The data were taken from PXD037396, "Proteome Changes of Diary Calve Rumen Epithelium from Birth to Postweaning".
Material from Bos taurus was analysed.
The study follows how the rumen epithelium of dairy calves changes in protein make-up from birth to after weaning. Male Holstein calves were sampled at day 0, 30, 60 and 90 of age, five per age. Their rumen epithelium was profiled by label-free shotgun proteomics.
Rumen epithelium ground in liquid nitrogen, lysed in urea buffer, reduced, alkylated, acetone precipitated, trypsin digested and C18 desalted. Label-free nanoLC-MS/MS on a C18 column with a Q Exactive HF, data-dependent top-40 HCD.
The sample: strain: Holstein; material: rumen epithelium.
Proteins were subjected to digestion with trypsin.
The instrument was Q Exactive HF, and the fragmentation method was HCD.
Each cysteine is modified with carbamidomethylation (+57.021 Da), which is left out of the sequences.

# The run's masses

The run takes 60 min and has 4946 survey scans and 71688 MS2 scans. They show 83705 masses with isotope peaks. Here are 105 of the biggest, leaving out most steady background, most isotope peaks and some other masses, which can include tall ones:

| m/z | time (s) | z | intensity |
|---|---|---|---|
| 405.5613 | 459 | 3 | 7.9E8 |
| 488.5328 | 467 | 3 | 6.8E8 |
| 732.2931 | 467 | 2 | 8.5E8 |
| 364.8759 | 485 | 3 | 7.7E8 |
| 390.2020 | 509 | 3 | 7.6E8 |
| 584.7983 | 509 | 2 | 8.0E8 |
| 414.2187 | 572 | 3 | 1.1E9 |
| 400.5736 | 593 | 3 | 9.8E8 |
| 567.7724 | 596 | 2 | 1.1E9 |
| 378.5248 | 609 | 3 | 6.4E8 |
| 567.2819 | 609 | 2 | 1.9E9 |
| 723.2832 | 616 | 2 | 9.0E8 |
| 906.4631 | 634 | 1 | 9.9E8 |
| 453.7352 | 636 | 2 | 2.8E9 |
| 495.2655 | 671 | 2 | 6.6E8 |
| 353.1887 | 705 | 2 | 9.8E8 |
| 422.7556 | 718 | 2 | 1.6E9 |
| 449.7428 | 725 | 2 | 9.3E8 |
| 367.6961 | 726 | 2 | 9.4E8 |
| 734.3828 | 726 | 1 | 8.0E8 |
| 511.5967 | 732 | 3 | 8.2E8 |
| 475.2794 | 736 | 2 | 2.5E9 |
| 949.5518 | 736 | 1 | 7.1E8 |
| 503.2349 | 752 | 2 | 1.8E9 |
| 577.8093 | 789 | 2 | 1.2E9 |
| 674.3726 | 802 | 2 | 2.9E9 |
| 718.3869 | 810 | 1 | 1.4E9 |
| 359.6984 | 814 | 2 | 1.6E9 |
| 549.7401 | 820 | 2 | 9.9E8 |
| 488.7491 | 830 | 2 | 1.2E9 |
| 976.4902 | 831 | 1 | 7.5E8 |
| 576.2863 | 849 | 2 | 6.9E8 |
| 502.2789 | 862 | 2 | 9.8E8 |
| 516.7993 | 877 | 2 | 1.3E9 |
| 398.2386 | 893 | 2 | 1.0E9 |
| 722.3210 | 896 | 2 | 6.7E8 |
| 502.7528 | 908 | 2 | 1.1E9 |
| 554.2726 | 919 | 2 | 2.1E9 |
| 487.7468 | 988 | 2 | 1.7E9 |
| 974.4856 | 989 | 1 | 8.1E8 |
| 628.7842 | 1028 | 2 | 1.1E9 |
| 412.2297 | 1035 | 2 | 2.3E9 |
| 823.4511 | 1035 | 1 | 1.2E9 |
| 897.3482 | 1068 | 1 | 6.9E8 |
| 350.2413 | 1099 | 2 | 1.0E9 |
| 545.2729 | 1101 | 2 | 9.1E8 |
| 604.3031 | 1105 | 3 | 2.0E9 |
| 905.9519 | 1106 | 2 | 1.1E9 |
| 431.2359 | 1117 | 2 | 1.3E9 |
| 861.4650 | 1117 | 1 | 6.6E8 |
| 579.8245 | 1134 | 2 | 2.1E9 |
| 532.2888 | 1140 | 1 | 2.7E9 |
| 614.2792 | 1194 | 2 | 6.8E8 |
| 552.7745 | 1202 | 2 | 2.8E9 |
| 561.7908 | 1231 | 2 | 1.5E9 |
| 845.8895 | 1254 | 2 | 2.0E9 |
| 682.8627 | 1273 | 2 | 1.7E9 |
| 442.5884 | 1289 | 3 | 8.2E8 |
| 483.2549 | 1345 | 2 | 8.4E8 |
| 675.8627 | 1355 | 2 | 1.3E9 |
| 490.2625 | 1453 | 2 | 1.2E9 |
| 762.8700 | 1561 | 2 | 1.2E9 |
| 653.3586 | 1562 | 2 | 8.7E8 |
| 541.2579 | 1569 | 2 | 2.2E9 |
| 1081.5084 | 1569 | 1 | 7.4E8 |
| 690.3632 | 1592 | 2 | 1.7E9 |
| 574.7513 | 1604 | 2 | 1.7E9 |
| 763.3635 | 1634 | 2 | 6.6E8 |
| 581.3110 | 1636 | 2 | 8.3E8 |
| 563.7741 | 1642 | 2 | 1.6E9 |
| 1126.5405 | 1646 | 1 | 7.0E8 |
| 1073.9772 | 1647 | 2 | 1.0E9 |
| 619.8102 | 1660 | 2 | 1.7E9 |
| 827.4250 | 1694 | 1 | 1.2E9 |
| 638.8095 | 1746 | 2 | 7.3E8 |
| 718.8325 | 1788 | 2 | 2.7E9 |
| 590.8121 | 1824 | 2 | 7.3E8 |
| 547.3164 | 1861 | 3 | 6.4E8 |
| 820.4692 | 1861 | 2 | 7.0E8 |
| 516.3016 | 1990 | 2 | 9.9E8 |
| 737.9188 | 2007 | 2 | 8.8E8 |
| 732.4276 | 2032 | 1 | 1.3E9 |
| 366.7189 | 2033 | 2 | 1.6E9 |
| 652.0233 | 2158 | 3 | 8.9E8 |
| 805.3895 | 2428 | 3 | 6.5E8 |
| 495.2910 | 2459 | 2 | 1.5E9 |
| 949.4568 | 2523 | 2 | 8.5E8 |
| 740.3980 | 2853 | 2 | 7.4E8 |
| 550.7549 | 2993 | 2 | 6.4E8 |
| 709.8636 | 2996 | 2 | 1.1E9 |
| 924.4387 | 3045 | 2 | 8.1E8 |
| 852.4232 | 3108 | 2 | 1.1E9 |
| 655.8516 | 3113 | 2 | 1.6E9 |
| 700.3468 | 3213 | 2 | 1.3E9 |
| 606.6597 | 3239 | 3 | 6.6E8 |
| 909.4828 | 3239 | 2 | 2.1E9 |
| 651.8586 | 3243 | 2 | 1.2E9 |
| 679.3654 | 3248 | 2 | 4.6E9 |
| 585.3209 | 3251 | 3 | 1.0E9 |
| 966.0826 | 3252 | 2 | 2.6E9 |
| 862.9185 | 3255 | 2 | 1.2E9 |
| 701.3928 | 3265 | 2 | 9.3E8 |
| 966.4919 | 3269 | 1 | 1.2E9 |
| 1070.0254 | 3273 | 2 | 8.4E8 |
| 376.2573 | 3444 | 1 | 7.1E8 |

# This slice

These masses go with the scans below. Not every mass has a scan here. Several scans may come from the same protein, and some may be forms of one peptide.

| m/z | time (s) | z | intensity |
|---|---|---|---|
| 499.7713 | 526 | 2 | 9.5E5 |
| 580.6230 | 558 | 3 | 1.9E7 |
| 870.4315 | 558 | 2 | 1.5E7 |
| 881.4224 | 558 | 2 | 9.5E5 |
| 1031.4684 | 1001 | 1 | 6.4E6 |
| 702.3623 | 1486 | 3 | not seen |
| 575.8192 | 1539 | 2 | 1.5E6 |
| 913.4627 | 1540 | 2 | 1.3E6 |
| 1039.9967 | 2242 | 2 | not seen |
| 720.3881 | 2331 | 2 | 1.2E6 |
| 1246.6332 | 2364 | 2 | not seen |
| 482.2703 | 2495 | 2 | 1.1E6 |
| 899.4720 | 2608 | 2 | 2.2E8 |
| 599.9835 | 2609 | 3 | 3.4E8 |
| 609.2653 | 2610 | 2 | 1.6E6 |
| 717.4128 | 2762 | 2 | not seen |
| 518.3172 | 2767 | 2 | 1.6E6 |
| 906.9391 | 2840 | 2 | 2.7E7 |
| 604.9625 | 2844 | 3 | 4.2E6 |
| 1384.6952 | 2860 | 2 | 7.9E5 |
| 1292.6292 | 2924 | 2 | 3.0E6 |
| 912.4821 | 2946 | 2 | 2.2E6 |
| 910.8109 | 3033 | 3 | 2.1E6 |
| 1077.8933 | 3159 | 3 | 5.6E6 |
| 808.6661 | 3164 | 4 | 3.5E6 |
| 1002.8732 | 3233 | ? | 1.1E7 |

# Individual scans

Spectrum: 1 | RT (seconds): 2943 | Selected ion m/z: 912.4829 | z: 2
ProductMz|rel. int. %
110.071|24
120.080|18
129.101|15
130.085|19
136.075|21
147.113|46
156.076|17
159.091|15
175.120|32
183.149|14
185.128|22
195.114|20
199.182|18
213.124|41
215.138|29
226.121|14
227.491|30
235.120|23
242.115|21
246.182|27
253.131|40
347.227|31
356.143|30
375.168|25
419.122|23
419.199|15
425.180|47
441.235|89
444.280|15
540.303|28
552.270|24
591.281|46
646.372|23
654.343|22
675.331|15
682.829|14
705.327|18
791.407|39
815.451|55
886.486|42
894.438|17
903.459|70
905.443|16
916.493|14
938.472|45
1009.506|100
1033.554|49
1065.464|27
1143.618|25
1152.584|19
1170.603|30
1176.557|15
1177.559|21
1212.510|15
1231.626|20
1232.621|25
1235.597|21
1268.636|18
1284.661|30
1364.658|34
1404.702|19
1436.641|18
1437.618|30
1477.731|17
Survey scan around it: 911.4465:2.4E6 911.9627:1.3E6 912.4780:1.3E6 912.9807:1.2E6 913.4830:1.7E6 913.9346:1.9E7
Top candidate: [Delta:H(2)C(2)]-VSLDVNHFAPEELTVK [85%]; other [15%]
Annotation: immonium H 110.071, immonium F 120.080, y1-H2O 129.101, y1-NH3 130.085, y1 147.113, a2 185.128, b2-H2O 195.114, b2 213.124, int(LT) 215.138, y2 246.182, y3 347.227, int(PEE) 356.143, b4 441.235, b5 540.303, b6 654.343, b12²⁺ 682.829, b7 791.407, y7 815.451, y8 886.486, b8 938.472, b9 1009.506, y9 1033.554, y10 1170.603, b11 1235.597, y11 1284.661, b12 1364.658, b13 1477.731

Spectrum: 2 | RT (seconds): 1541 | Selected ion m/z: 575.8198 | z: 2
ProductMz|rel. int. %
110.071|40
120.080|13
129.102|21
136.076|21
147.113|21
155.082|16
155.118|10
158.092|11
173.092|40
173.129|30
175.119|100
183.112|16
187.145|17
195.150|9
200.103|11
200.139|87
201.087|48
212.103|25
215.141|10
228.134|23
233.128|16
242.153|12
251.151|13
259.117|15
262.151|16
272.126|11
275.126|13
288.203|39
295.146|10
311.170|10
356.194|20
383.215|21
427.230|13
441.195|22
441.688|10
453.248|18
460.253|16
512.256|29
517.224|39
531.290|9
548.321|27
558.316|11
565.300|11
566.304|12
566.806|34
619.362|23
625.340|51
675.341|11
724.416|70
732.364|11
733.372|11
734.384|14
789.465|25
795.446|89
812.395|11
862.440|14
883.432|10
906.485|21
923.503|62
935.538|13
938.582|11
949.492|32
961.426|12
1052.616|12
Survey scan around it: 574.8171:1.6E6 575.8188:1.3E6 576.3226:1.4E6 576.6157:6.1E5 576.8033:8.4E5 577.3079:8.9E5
Top candidate: NLQAVIEAHR [99%]
Annotation: immonium H 110.071, y1-NH3 158.092, int(EA-CO) 173.092, y1 175.119, int(QA) 200.103, a2 200.139, int(EA) 201.087, b2 228.134, b3 356.194, y3 383.215, b4 427.230, y8-H2O²⁺ 453.248, y4 512.256, y5 625.340, y6 724.416, y7 795.446, y8-NH3 906.485, y8 923.503
Another precursor seems to contribute: HHNQPYCGIAPYIR, charge 3, m/z 575.95; its peaks: b2 275.126, y2 288.203, b4 517.224, y4 548.321, y7 789.465, y8 949.492

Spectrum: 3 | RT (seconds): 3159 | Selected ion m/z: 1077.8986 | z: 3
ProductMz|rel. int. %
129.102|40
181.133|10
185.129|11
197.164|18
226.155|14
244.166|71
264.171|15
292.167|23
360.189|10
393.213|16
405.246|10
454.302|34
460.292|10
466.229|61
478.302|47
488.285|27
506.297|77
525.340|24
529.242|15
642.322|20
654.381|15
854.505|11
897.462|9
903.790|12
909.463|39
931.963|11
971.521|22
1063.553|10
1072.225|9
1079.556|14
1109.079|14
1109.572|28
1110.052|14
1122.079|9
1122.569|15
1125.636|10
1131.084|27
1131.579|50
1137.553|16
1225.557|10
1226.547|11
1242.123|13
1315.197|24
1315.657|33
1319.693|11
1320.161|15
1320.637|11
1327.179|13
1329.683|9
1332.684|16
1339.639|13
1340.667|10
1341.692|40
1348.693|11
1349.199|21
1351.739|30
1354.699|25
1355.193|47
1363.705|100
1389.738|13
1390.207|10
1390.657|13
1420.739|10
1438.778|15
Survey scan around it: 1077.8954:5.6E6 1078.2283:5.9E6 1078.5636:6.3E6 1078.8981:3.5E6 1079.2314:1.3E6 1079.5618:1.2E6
Top candidate: unidentified

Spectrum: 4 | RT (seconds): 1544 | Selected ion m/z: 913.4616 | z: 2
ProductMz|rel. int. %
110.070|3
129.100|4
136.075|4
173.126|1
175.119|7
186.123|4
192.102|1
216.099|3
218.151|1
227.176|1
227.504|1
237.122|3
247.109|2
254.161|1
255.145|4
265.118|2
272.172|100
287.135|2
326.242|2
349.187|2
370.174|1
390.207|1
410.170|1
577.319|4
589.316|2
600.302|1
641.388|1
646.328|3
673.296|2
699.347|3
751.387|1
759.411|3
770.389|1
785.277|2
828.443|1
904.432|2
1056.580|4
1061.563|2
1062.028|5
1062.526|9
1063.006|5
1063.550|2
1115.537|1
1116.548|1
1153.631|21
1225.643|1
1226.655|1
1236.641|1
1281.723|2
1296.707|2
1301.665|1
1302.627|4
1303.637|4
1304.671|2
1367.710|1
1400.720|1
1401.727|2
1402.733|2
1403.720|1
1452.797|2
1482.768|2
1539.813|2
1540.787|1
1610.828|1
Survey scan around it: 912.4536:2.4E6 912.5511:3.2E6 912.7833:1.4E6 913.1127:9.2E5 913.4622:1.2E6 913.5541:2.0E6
Top candidate: SQASGNQPPSILGQAGSAR [99%]
Annotation: y1 175.119, b2 216.099, b3 287.135, y4 390.207, y12²⁺ 577.319, y7 646.328, b7 673.296, y8 759.411, y16²⁺ 770.389, y11 1056.580, y12 1153.631, y17 1610.828

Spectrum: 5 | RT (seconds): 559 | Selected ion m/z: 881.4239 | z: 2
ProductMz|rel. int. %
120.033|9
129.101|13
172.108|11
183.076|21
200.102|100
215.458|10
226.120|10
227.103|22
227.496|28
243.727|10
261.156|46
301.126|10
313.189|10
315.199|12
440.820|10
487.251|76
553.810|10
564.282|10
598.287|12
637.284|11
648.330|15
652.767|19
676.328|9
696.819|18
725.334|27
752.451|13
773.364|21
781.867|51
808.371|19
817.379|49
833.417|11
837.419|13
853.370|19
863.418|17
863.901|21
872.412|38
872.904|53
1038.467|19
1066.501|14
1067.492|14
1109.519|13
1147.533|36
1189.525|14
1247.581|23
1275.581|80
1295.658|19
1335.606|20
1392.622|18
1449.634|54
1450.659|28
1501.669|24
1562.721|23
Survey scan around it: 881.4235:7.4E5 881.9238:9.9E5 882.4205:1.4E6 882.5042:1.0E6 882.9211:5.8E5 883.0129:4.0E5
Top candidate: AQLGGPEAGKSEQPENK with a sodium ion in place of a proton (+21.982 Da); the site is not settled [90%]
Annotation: y1-H2O 129.101, a2 172.108, b2-NH3 183.076, b2 200.102, int(QP) 226.120, int(PE) 227.103, y2 261.156, b3 313.189, y4 487.251, y5-NH3 598.287, y13²⁺ 696.819, y14²⁺ 725.334, y15-NH3²⁺ 773.364, y15²⁺ 781.867, b16²⁺ 808.371, y7 853.370, prec-H2O²⁺ 872.412, prec-NH3²⁺ 872.904, y9 1038.467, y10 1109.519, b12 1147.533, b13 1275.581, y12 1335.606, y13 1392.622, y14 1449.634, b15 1501.669, y15 1562.721

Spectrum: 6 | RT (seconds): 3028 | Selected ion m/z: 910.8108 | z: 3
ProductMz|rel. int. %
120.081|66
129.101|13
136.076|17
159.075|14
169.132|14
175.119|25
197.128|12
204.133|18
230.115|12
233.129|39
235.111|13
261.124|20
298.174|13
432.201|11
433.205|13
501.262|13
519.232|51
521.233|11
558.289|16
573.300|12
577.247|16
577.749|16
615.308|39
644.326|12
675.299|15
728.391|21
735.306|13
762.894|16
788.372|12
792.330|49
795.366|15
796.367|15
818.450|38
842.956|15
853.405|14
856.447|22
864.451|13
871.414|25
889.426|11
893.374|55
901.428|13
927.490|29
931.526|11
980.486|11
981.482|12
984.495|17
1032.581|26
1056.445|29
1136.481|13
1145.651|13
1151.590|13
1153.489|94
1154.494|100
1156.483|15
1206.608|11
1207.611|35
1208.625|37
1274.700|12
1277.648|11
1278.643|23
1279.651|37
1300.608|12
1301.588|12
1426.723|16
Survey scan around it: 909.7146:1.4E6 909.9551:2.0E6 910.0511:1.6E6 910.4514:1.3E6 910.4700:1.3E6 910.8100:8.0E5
Top candidate: SATQSAEITIPVTFQ[Deamidated]ARAQLGGPEAGK selected as M+1 [75%]; SATQSAEITIPVTFQARAQLGGPEAGK selected as M+2 [10%]; SATQSAEITIPVTFQARAQ[Deamidated]LGGPEAGK selected as M+1 [5%]
A deamidated peptide is hard to tell from a heavier isotope of the unmodified one.
Annotation (top candidate): immonium F 120.081, y1-H2O 129.101, b2 159.075, y2 204.133, int(PVT) 298.174, y5 501.262, y6 558.289, y7 615.308, b7 675.299, y8 728.391, b8 788.372, y9 856.447, y17²⁺ 864.451, b9-H2O 871.414, b9 889.426, y10 927.490, b10-H2O 984.495, y25-NH3²⁺ 1277.648

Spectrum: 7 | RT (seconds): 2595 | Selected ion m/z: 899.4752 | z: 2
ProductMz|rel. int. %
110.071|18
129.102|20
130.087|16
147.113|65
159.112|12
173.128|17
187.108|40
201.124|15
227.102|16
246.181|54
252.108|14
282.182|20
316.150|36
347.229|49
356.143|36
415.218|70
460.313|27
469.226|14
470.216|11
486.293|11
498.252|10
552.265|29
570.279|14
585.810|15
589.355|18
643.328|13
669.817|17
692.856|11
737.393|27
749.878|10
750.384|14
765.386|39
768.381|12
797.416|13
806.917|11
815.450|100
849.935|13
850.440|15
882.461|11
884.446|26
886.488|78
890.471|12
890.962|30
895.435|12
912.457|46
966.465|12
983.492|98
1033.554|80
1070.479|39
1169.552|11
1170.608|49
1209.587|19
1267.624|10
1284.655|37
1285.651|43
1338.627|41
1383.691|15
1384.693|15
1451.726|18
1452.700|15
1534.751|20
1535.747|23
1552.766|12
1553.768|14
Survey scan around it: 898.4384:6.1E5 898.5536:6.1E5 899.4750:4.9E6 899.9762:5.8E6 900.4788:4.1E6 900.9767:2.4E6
Against scan 1, this peptide measures about 26.02 Da lighter. The peaks in common include scan 1's y1, y2, y3, y7, y8, y9, y10 and y11. Moved by the same mass: scan 1's b2 to 187.108, b4 to 415.218, b7 to 765.386, b8 to 912.457, b9 to 983.492.
Top candidate: VSLDVNHFAPEELTVK [99%]
Annotation: immonium H 110.071, y1-H2O 129.102, y1-NH3 130.087, y1 147.113, a2 159.112, int(SL-CO) 173.128, b2 187.108, int(SL) 201.124, int(PE) 227.102, y2 246.181, int(NH) 252.108, b3-H2O 282.182, int(SLD) 316.150, y3 347.229, int(PEE) 356.143, b4 415.218, y4 460.313, int(PEEL) 469.226, int(NHFA) 470.216, int(PEELT) 570.279, y10²⁺ 585.810, y5 589.355, b12²⁺ 669.817, a7 737.393, y13²⁺ 749.878, y13²⁺+i 750.384, b7 765.386, y14-H2O²⁺ 797.416, y7 815.450, y15²⁺ 849.935, y15²⁺+i 850.440, y8 886.488, prec-H2O²⁺ 890.471, prec-NH3²⁺ 890.962, b8-NH3 895.435, b8 912.457, b9-NH3 966.465, b9 983.492, y9 1033.554, y10 1170.608, b11 1209.587, y11-NH3 1267.624, y11 1284.655, y11+i 1285.651, b12 1338.627, b13 1451.726, b14-H2O 1534.751, b14-NH3 1535.747, b14 1552.766, b14+i 1553.768

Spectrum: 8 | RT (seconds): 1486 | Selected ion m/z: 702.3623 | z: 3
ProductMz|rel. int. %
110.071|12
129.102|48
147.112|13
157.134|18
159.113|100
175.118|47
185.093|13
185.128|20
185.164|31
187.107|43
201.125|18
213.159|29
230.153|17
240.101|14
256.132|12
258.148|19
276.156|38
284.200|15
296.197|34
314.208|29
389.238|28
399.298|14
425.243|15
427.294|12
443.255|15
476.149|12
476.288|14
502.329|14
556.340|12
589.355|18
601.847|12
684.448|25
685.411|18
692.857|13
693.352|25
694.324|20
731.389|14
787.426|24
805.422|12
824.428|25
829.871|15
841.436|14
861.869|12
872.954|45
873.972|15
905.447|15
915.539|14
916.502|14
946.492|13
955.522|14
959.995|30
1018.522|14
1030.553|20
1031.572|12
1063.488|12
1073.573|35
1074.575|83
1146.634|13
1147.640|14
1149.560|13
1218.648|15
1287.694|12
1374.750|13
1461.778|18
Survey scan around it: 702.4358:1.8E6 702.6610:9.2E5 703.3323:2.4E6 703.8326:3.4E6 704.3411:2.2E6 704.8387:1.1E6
Top candidate: SVSSPSVSSGTVDKPVDLSTR [99%]
Annotation: a2 159.113, y1 175.118, b2 187.107, b3-H2O 256.132, int(PVDL) 425.243, y4 476.288, y14²⁺ 731.389, y7 787.426, y16²⁺ 824.428, y17²⁺ 872.954, y8 915.539, y19²⁺ 959.995, y9 1030.553, y12 1287.694, y14 1461.778

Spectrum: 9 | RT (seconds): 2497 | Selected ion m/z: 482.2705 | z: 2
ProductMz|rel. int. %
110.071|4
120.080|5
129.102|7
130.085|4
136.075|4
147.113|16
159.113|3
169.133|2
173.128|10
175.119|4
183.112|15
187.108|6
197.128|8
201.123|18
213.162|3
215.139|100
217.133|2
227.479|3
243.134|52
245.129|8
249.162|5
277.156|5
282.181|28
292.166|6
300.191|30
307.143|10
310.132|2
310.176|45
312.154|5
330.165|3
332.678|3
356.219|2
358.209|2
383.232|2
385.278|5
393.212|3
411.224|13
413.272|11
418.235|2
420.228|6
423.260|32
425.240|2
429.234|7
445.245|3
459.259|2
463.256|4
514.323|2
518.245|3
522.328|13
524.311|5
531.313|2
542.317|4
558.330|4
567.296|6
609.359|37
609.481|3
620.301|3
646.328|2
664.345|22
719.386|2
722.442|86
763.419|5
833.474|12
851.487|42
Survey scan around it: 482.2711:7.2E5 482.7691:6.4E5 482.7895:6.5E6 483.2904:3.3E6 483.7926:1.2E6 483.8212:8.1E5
Top candidate: VTVPFLCK [99%]
Annotation: immonium F 120.080, y1-H2O 129.102, y1-NH3 130.085, y1 147.113, a2 173.128, b2-H2O 183.112, b2 201.123, b3-H2O 282.181, b3 300.191, y2 307.143, y5²⁺ 332.678, int(PFL) 358.209, y3 420.228, int(TVPF) 445.245, int(PFLC) 518.245, y4 567.296, y5 664.345, y6 763.419
Another precursor seems to contribute: LELSVLYK, charge 2, m/z 482.79; its peaks: b2 243.134, y2 310.176, b3 356.219, y3 423.260, y4 522.328, b5 542.317, y5 609.359, y6 722.442, y7 851.487

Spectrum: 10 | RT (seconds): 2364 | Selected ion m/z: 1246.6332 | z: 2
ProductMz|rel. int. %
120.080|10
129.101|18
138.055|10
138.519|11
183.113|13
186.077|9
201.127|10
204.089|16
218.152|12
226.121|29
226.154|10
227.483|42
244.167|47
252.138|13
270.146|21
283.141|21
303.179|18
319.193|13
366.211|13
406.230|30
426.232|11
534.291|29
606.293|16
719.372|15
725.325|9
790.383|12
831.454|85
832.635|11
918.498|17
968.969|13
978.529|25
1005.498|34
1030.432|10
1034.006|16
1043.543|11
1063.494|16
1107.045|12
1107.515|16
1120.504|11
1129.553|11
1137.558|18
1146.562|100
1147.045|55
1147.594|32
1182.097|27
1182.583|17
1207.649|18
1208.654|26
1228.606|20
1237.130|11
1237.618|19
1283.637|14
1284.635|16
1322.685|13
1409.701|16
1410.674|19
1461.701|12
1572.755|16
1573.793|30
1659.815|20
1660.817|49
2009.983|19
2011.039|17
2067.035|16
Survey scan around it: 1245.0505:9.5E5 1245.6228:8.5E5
Top candidate: KAPQGPPEIYSDTQFPSLQSTAK selected as M+2 [90%]
Annotation: immonium F 120.080, y1-H2O 129.101, b2-NH3 183.113, y2-NH3 201.127, y2 218.152, int(GPP) 252.138, int(PQG) 283.141, y3 319.193, y4 406.230, y5 534.291, int(PQGPPE) 606.293, y8 831.454, b9 918.498, y9 978.529, b19-H2O²⁺ 1034.006, y21-NH3²⁺ 1137.558, y11 1207.649, y11+i 1208.654, prec-NH3²⁺ 1237.130, b12 1283.637, b12+i 1284.635, y13 1409.701, y14 1572.755, b15 1659.815, b15+i 1660.817, b19-H2O 2067.035

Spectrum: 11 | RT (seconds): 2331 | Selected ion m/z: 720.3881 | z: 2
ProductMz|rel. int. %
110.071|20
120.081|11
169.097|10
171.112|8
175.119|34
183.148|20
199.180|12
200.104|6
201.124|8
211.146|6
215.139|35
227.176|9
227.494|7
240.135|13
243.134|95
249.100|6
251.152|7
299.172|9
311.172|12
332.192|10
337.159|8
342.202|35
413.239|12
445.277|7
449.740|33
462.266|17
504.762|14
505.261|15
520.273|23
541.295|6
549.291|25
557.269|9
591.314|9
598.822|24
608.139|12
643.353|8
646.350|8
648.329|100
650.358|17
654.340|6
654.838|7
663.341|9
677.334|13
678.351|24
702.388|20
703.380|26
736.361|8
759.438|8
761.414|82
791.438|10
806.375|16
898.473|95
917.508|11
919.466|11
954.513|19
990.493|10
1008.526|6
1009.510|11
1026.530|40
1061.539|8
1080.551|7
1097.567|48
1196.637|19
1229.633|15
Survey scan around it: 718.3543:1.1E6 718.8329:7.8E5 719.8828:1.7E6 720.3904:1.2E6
Top candidate: [Delta:H(2)C(2)]-ALPAAAIEGPAYNR [35%]; other [65%]
Annotation: y1 175.119, a2 183.148, b2 211.146, y13-NH3²⁺ 663.341, y6 677.334, y7 806.375, b10 917.508, y8 919.466, y9 990.493, y10 1061.539, y12 1229.633

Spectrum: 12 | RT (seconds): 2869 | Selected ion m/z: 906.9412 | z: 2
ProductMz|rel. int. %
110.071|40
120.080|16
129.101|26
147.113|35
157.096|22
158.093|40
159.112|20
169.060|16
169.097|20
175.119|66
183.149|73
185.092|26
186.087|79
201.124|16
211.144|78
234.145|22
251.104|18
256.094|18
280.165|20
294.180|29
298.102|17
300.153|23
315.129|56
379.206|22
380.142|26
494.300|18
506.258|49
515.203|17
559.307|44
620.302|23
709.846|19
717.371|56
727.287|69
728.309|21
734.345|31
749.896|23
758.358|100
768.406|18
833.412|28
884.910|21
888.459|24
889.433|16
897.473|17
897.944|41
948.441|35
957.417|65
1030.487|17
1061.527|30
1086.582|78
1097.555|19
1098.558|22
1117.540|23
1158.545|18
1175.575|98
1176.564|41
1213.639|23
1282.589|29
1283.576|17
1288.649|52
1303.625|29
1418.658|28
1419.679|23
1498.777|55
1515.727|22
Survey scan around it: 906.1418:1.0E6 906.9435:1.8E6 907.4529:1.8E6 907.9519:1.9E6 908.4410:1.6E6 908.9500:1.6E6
Top candidate: SPLPPGFSPVCDPLDSK [99%]
Annotation: immonium F 120.080, y1-H2O 129.101, y1 147.113, a2 157.096, b2 185.092, y2 234.145, b3-H2O 280.165, y5 559.307, y13²⁺ 709.846, y14²⁺ 758.358, prec-H2O²⁺ 897.944, y9 1030.487, y10 1117.540, y12-H2O 1303.625, y13 1418.658, y14 1515.727
Another precursor seems to contribute: NAEPLINLDVNNPDFK, charge 2, m/z 906.95; its peaks: b2 186.087, y2 294.180, b3 315.129, y4 506.258, y5 620.302, y6 734.345, y7 833.412, y8 948.441, y9 1061.527, y10 1175.575, y11 1288.649

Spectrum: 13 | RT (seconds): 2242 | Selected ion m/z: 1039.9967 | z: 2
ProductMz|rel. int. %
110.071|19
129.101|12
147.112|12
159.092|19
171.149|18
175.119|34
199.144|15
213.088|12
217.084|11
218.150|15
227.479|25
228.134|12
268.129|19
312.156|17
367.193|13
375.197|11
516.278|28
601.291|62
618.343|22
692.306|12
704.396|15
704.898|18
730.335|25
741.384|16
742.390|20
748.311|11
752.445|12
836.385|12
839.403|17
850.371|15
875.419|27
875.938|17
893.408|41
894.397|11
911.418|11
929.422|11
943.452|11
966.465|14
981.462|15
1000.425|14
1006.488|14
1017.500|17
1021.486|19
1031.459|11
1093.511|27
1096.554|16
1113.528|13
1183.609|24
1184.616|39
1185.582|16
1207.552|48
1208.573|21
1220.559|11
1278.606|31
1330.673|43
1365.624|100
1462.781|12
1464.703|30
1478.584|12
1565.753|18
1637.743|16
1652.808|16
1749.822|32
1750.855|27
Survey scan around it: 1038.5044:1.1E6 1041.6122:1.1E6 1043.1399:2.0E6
Top candidate: ESLPSTVSANSLYEPEAER [99%]
Annotation: y1 175.119, b2 217.084, b3-H2O 312.156, y3 375.197, y5 601.291, y6 730.335, y16²⁺ 875.419, y7 893.408, y18-H2O²⁺ 966.465, y8 1006.488, y9 1093.511, y10 1207.552, y11 1278.606, y12 1365.624, y13 1464.703, y14 1565.753, y15 1652.808, y16 1749.822

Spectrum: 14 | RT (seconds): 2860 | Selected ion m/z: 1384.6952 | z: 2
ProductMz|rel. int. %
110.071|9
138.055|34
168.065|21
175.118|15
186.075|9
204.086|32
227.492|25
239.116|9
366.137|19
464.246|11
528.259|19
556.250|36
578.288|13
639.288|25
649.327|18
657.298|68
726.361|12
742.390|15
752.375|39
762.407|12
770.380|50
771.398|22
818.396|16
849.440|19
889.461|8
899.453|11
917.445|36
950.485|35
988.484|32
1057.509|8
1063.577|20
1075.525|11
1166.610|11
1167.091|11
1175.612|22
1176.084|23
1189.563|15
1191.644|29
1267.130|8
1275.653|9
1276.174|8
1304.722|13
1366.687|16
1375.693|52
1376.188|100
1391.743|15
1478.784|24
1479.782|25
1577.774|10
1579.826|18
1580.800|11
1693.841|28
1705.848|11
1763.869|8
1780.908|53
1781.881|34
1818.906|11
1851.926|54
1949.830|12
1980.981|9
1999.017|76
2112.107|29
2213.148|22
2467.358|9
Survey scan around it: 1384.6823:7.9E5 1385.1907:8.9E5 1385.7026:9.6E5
Top candidate: FAAEHTIFASNTSSLQITSLANSTTR [99%]
Annotation: immonium H 110.071, y1 175.118, int(HT) 239.116, y4 464.246, a5 528.259, b5 556.250, y5 578.288, b6-H2O 639.288, y6 649.327, b6 657.298, a7 742.390, b7-H2O 752.375, y7 762.407, b7 770.380, y8 849.440, a8 889.461, b8-H2O 899.453, b8 917.445, y9 950.485, b9 988.484, b10-H2O 1057.509, y10 1063.577, b10 1075.525, y22-H2O²⁺ 1166.610, y22-NH3²⁺ 1167.091, y22²⁺ 1175.612, b11 1189.563, y11 1191.644, y24-NH3²⁺ 1267.130, y24²⁺ 1275.653, y12 1304.722, prec-H2O²⁺ 1375.693, prec-NH3²⁺ 1376.188, y13 1391.743, y14 1478.784, y14+i 1479.782, b15 1577.774, y15 1579.826, y16 1693.841, b16 1705.848, y17-NH3 1763.869, y17 1780.908, b17 1818.906, y18 1851.926, y19-H2O 1980.981, y19 1999.017, y20 2112.107, y21 2213.148

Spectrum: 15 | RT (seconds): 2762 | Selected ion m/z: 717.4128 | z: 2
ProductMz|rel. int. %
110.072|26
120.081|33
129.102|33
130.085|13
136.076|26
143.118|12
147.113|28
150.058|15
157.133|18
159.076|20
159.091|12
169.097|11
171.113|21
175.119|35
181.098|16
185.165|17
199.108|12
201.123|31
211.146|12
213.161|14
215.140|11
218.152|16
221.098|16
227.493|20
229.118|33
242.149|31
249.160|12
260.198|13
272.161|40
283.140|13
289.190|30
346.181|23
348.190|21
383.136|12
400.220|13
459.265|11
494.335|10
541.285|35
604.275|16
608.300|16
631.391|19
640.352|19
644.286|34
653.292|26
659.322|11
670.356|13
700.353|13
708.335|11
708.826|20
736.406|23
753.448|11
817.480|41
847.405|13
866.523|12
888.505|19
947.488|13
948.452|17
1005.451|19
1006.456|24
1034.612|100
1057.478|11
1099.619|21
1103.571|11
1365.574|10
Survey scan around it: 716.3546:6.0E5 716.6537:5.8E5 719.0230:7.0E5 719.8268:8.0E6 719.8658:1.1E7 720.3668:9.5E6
Top candidate: TGLQPALLVHWAK [99%]
Annotation: immonium H 110.072, y1-H2O 129.102, y1-NH3 130.085, y1 147.113, b2 159.076, immonium W 159.091, y2-NH3 201.123, y2 218.152, b3 272.161, b4 400.220, int(PALLV) 494.335, y4 541.285, int(PALLVH) 631.391, y5 640.352, y6-NH3 736.406, y6 753.448, y7 866.523, y9 1034.612

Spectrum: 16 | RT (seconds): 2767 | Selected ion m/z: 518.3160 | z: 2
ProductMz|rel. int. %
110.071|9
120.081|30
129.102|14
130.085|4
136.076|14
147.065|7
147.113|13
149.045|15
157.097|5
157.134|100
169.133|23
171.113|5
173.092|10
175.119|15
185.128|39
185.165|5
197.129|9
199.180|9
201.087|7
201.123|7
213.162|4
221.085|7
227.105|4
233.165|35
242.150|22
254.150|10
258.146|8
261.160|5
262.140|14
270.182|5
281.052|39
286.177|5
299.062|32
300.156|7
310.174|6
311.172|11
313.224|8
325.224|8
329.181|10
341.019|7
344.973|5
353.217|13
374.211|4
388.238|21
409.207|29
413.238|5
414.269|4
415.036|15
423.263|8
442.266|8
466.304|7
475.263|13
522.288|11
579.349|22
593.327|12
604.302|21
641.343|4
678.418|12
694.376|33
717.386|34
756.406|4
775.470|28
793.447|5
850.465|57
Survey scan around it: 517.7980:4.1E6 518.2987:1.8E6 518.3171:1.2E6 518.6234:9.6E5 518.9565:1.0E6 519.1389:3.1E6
Top candidate: FLPVGVLYK [99%]
Annotation: immonium F 120.081, y1-H2O 129.102, y1-NH3 130.085, immonium Y 136.076, y1 147.113, a2 233.165, int(PVG) 254.150, b2 261.160, int(GVL) 270.182, y2 310.174, int(PVGV) 353.217, y7²⁺ 388.238, y3 423.263, int(PVGVL) 466.304, y5 579.349, y6 678.418, y7 775.470

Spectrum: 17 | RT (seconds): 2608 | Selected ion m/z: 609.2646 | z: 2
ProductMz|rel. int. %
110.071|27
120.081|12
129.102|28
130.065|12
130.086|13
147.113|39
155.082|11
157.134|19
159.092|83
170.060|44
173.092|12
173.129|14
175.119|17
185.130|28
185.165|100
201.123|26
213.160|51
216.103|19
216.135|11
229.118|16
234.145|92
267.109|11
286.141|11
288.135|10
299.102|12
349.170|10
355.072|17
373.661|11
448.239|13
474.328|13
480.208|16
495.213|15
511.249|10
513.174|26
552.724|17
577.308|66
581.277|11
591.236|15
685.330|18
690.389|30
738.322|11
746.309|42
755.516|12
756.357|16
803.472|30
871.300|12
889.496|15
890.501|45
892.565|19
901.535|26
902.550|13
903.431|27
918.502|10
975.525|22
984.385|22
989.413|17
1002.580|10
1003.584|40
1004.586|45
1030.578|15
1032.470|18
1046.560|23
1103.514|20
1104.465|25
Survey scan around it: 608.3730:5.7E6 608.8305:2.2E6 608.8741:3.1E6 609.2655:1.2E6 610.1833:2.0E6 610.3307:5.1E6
Top candidate: LDGWHEMDSK [99%]
Annotation: immonium H 110.071, y1-H2O 129.102, y1-NH3 130.086, y1 147.113, immonium W 159.092, a2 201.123, y2-H2O 216.135, b2 229.118, y2 234.145, b3 286.141, y3 349.170, y6²⁺ 373.661, y4 480.208, y8²⁺ 495.213, int(HEMD) 513.174, y9²⁺ 552.724, y5-H2O 591.236, b6 738.322, y6 746.309, b8 984.385, y8 989.413

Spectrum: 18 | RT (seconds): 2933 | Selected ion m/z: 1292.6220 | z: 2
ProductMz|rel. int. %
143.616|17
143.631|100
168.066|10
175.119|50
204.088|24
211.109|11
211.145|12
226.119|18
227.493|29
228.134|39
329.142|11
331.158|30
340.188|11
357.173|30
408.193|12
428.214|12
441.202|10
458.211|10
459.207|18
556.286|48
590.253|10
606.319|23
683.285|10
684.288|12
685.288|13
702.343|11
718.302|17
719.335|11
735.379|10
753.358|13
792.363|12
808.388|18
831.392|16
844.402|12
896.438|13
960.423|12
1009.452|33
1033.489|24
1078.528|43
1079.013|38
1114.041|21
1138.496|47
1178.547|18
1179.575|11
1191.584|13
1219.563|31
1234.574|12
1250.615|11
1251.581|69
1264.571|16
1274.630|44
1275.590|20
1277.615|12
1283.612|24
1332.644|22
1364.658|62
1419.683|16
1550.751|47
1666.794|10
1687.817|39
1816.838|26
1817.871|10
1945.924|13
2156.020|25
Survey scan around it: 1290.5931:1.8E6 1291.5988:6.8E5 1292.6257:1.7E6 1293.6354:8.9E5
Top candidate: VQEAPIEEHWIIECNEGVFQR selected as M+1 [99%]
Annotation: y1 175.119, b2-NH3 211.109, int(PI) 211.145, b2 228.134, int(PIE) 340.188, b3 357.173, b4 428.214, y6 735.379, int(PIEEHW) 792.363, y13²⁺ 844.402, b8 896.438, y8 1009.452, b9 1033.489, y17²⁺ 1078.528, y18²⁺ 1114.041, y9 1138.496, y19²⁺ 1178.547, a10 1191.584, b10 1219.563, y10-NH3 1234.574, y10 1251.581, prec-NH3²⁺ 1283.612, b11 1332.644, y11 1364.658, y12 1550.751, y13 1687.817, y14 1816.838, y17 2156.020

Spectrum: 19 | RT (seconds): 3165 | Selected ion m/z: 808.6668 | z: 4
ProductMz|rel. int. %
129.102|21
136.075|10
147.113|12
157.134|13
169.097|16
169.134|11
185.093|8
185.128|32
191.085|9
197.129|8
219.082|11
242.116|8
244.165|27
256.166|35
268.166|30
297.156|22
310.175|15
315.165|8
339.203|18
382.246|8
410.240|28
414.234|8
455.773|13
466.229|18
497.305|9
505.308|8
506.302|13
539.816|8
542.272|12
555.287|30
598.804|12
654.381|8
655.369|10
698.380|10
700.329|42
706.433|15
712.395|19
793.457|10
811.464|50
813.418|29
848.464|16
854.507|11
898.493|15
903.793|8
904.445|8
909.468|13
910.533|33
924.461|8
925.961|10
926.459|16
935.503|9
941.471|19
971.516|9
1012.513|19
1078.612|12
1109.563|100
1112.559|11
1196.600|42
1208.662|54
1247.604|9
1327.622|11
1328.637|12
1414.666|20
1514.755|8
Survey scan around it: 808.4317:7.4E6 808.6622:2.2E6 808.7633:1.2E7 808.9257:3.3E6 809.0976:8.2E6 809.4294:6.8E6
Top candidate: KYTLPPGVDPTLVSSSLSPEGTLTVEAPLPK, carrying a calcium ion in place of two protons (+37.947 Da) at an undetermined site [40%]; other [60%]
Annotation: y1-H2O 129.102, immonium Y 136.075, y1 147.113, y2 244.165, b4 506.302, y6 654.381, b16-NH3²⁺ 813.418, y8 854.507, y18²⁺ 925.961, y18²⁺+i 926.459, b9 971.516

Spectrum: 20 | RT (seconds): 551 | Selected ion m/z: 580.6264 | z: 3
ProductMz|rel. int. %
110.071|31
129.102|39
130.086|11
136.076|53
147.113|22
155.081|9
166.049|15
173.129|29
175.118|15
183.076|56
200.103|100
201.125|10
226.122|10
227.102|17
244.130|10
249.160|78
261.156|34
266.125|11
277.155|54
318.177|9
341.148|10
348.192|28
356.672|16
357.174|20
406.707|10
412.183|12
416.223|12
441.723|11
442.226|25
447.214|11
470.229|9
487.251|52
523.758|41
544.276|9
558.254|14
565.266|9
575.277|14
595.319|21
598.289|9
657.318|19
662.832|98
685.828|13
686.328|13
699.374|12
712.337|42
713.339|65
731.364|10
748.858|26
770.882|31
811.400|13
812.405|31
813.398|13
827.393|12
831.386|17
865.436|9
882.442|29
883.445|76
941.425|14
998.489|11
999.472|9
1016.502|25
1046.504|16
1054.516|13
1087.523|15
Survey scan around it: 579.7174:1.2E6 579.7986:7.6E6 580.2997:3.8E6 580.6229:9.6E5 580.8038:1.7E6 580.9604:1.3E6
Against scan 5, the neutral mass is about 21.98 Da lighter. Shared peaks include scan 5's b2, y2 and y4. Shifted by that mass, divided by the ion's charge: scan 5's y7 to 831.386, y9 to 1016.502, y10 to 1087.523, y13²⁺ to 685.828, y15²⁺ to 770.882.
Top candidate: AQLGGPEAGKSEQPENK [99%]
Annotation: y1-H2O 129.102, y1-NH3 130.086, y1 147.113, b2-NH3 183.076, b2 200.103, y4²⁺ 244.130, y2 261.156, int(PEN) 341.148, y4-NH3 470.229, y4 487.251, y10²⁺ 544.276, y5-NH3 598.289, y12²⁺ 657.318, y13²⁺ 685.828, y13²⁺+i 686.328, y15²⁺ 770.882, y7 831.386, y9-H2O 998.489, y9-NH3 999.472, y9 1016.502, y10 1087.523

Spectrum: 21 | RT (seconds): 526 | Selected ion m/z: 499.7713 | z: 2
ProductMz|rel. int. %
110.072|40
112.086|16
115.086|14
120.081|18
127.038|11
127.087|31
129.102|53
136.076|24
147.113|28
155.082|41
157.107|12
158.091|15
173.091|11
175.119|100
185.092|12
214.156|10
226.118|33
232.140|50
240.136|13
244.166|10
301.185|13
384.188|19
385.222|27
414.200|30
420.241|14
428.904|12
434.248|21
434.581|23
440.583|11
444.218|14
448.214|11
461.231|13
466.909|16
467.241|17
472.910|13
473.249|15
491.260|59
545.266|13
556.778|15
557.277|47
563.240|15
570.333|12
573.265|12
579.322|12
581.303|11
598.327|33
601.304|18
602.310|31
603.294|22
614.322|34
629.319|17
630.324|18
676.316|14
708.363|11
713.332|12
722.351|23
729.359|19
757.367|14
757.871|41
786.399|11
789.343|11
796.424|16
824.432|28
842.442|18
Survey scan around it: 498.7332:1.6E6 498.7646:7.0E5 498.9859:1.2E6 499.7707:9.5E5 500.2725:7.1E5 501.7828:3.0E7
Top candidate: RLDAAAPER [99%]
Annotation: immonium R-NH3 112.086, y1-NH3 158.091, y1 175.119, int(AAP) 240.136, y3-NH3 384.188, b3 385.222, prec-NH3²⁺ 491.260, b6-NH3 581.303, b6 598.327, y6 614.322, y7 729.359, b8 824.432, y8 842.442

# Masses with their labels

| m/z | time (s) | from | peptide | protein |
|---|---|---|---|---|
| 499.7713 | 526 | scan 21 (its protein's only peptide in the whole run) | RLDAAAPER | Chromosome 10 open reading frame 143 (A0AAA9T0B4) (rests on one peptide) |
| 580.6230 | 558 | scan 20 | AQLGGPEAGKSEQPENK | HSPB1 |
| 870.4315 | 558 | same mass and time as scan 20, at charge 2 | AQLGGPEAGKSEQPENK | HSPB1 |
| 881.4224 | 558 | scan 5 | AQLGGPEAGKSEQPENK plus a sodium ion in place of a proton (+21.982 Da), site not determined | HSPB1 |
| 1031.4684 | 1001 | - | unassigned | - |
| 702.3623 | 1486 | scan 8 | SVSSPSVSSGTVDKPVDLSTR | RANBP2 |
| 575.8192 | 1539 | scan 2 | NLQAVIEAHR | EMILIN3 |
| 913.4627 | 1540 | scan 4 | SQASGNQPPSILGQAGSAR | NCOA5 |
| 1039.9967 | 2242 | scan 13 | ESLPSTVSANSLYEPEAER | ACAP2 |
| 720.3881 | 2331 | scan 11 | [Delta:H(2)C(2)]-ALPAAAIEGPAYNR (only a guess) | HSPB1, if the peptide is right |
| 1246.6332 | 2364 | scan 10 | KAPQGPPEIYSDTQFPSLQSTAK selected as M+2 | CDV3 |
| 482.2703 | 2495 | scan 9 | VTVPFLCK | RANBP2 |
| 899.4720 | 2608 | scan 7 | VSLDVNHFAPEELTVK | HSPB1 |
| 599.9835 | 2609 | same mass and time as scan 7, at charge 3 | VSLDVNHFAPEELTVK | HSPB1 |
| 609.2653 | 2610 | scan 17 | LDGWHEMDSK | HADH |
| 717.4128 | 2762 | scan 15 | TGLQPALLVHWAK | RANBP2 |
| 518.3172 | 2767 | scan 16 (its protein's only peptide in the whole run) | FLPVGVLYK | 6-pyruvoyl tetrahydrobiopterin synthase (A0A3Q1MA59) (rests on one peptide) |
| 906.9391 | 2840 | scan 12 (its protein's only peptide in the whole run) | SPLPPGFSPVCDPLDSK | MVB12A (rests on one peptide) |
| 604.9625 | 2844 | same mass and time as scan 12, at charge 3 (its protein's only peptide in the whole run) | SPLPPGFSPVCDPLDSK | MVB12A (rests on one peptide) |
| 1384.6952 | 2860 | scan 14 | FAAEHTIFASNTSSLQITSLANSTTR | HADH |
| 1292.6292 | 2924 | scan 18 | VQEAPIEEHWIIECNEGVFQR selected as M+1 | GAMT |
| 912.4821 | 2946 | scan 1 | [Delta:H(2)C(2)]-VSLDVNHFAPEELTVK | HSPB1 |
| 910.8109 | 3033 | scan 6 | SATQSAEITIPVTFQ[Deamidated]ARAQLGGPEAGK selected as M+1 (uncertain) | HSPB1 |
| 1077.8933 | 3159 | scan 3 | unassigned | - |
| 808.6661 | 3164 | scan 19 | KYTLPPGVDPTLVSSSLSPEGTLTVEAPLPK and a calcium ion in place of two protons (+37.947 Da), position not fixed by the fragments (only a guess) | HSPB1, if the peptide is right |
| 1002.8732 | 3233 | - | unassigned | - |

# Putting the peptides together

- Scans 1, 5, 6, 7 and 20: 3 peptides of Heat shock protein beta-1 (HSPB1, Q3T149). These scans cover residues 93-108 and 168-201 of its 201 residues. Scans 11 and 19 may belong here too.
- Scans 8, 9 and 15: 3 peptides of E3 SUMO-protein ligase RanBP2 (RANBP2, A0A3Q1LLS4). These scans cover residues 650-662, 2683-2690 and 2700-2720 of its 3117 residues.
- Scans 14 and 17: 2 peptides of Hydroxyacyl-coenzyme A dehydrogenase, mitochondrial (HADH, F1N338). These scans cover residues 137-162 and 274-283 of its 314 residues.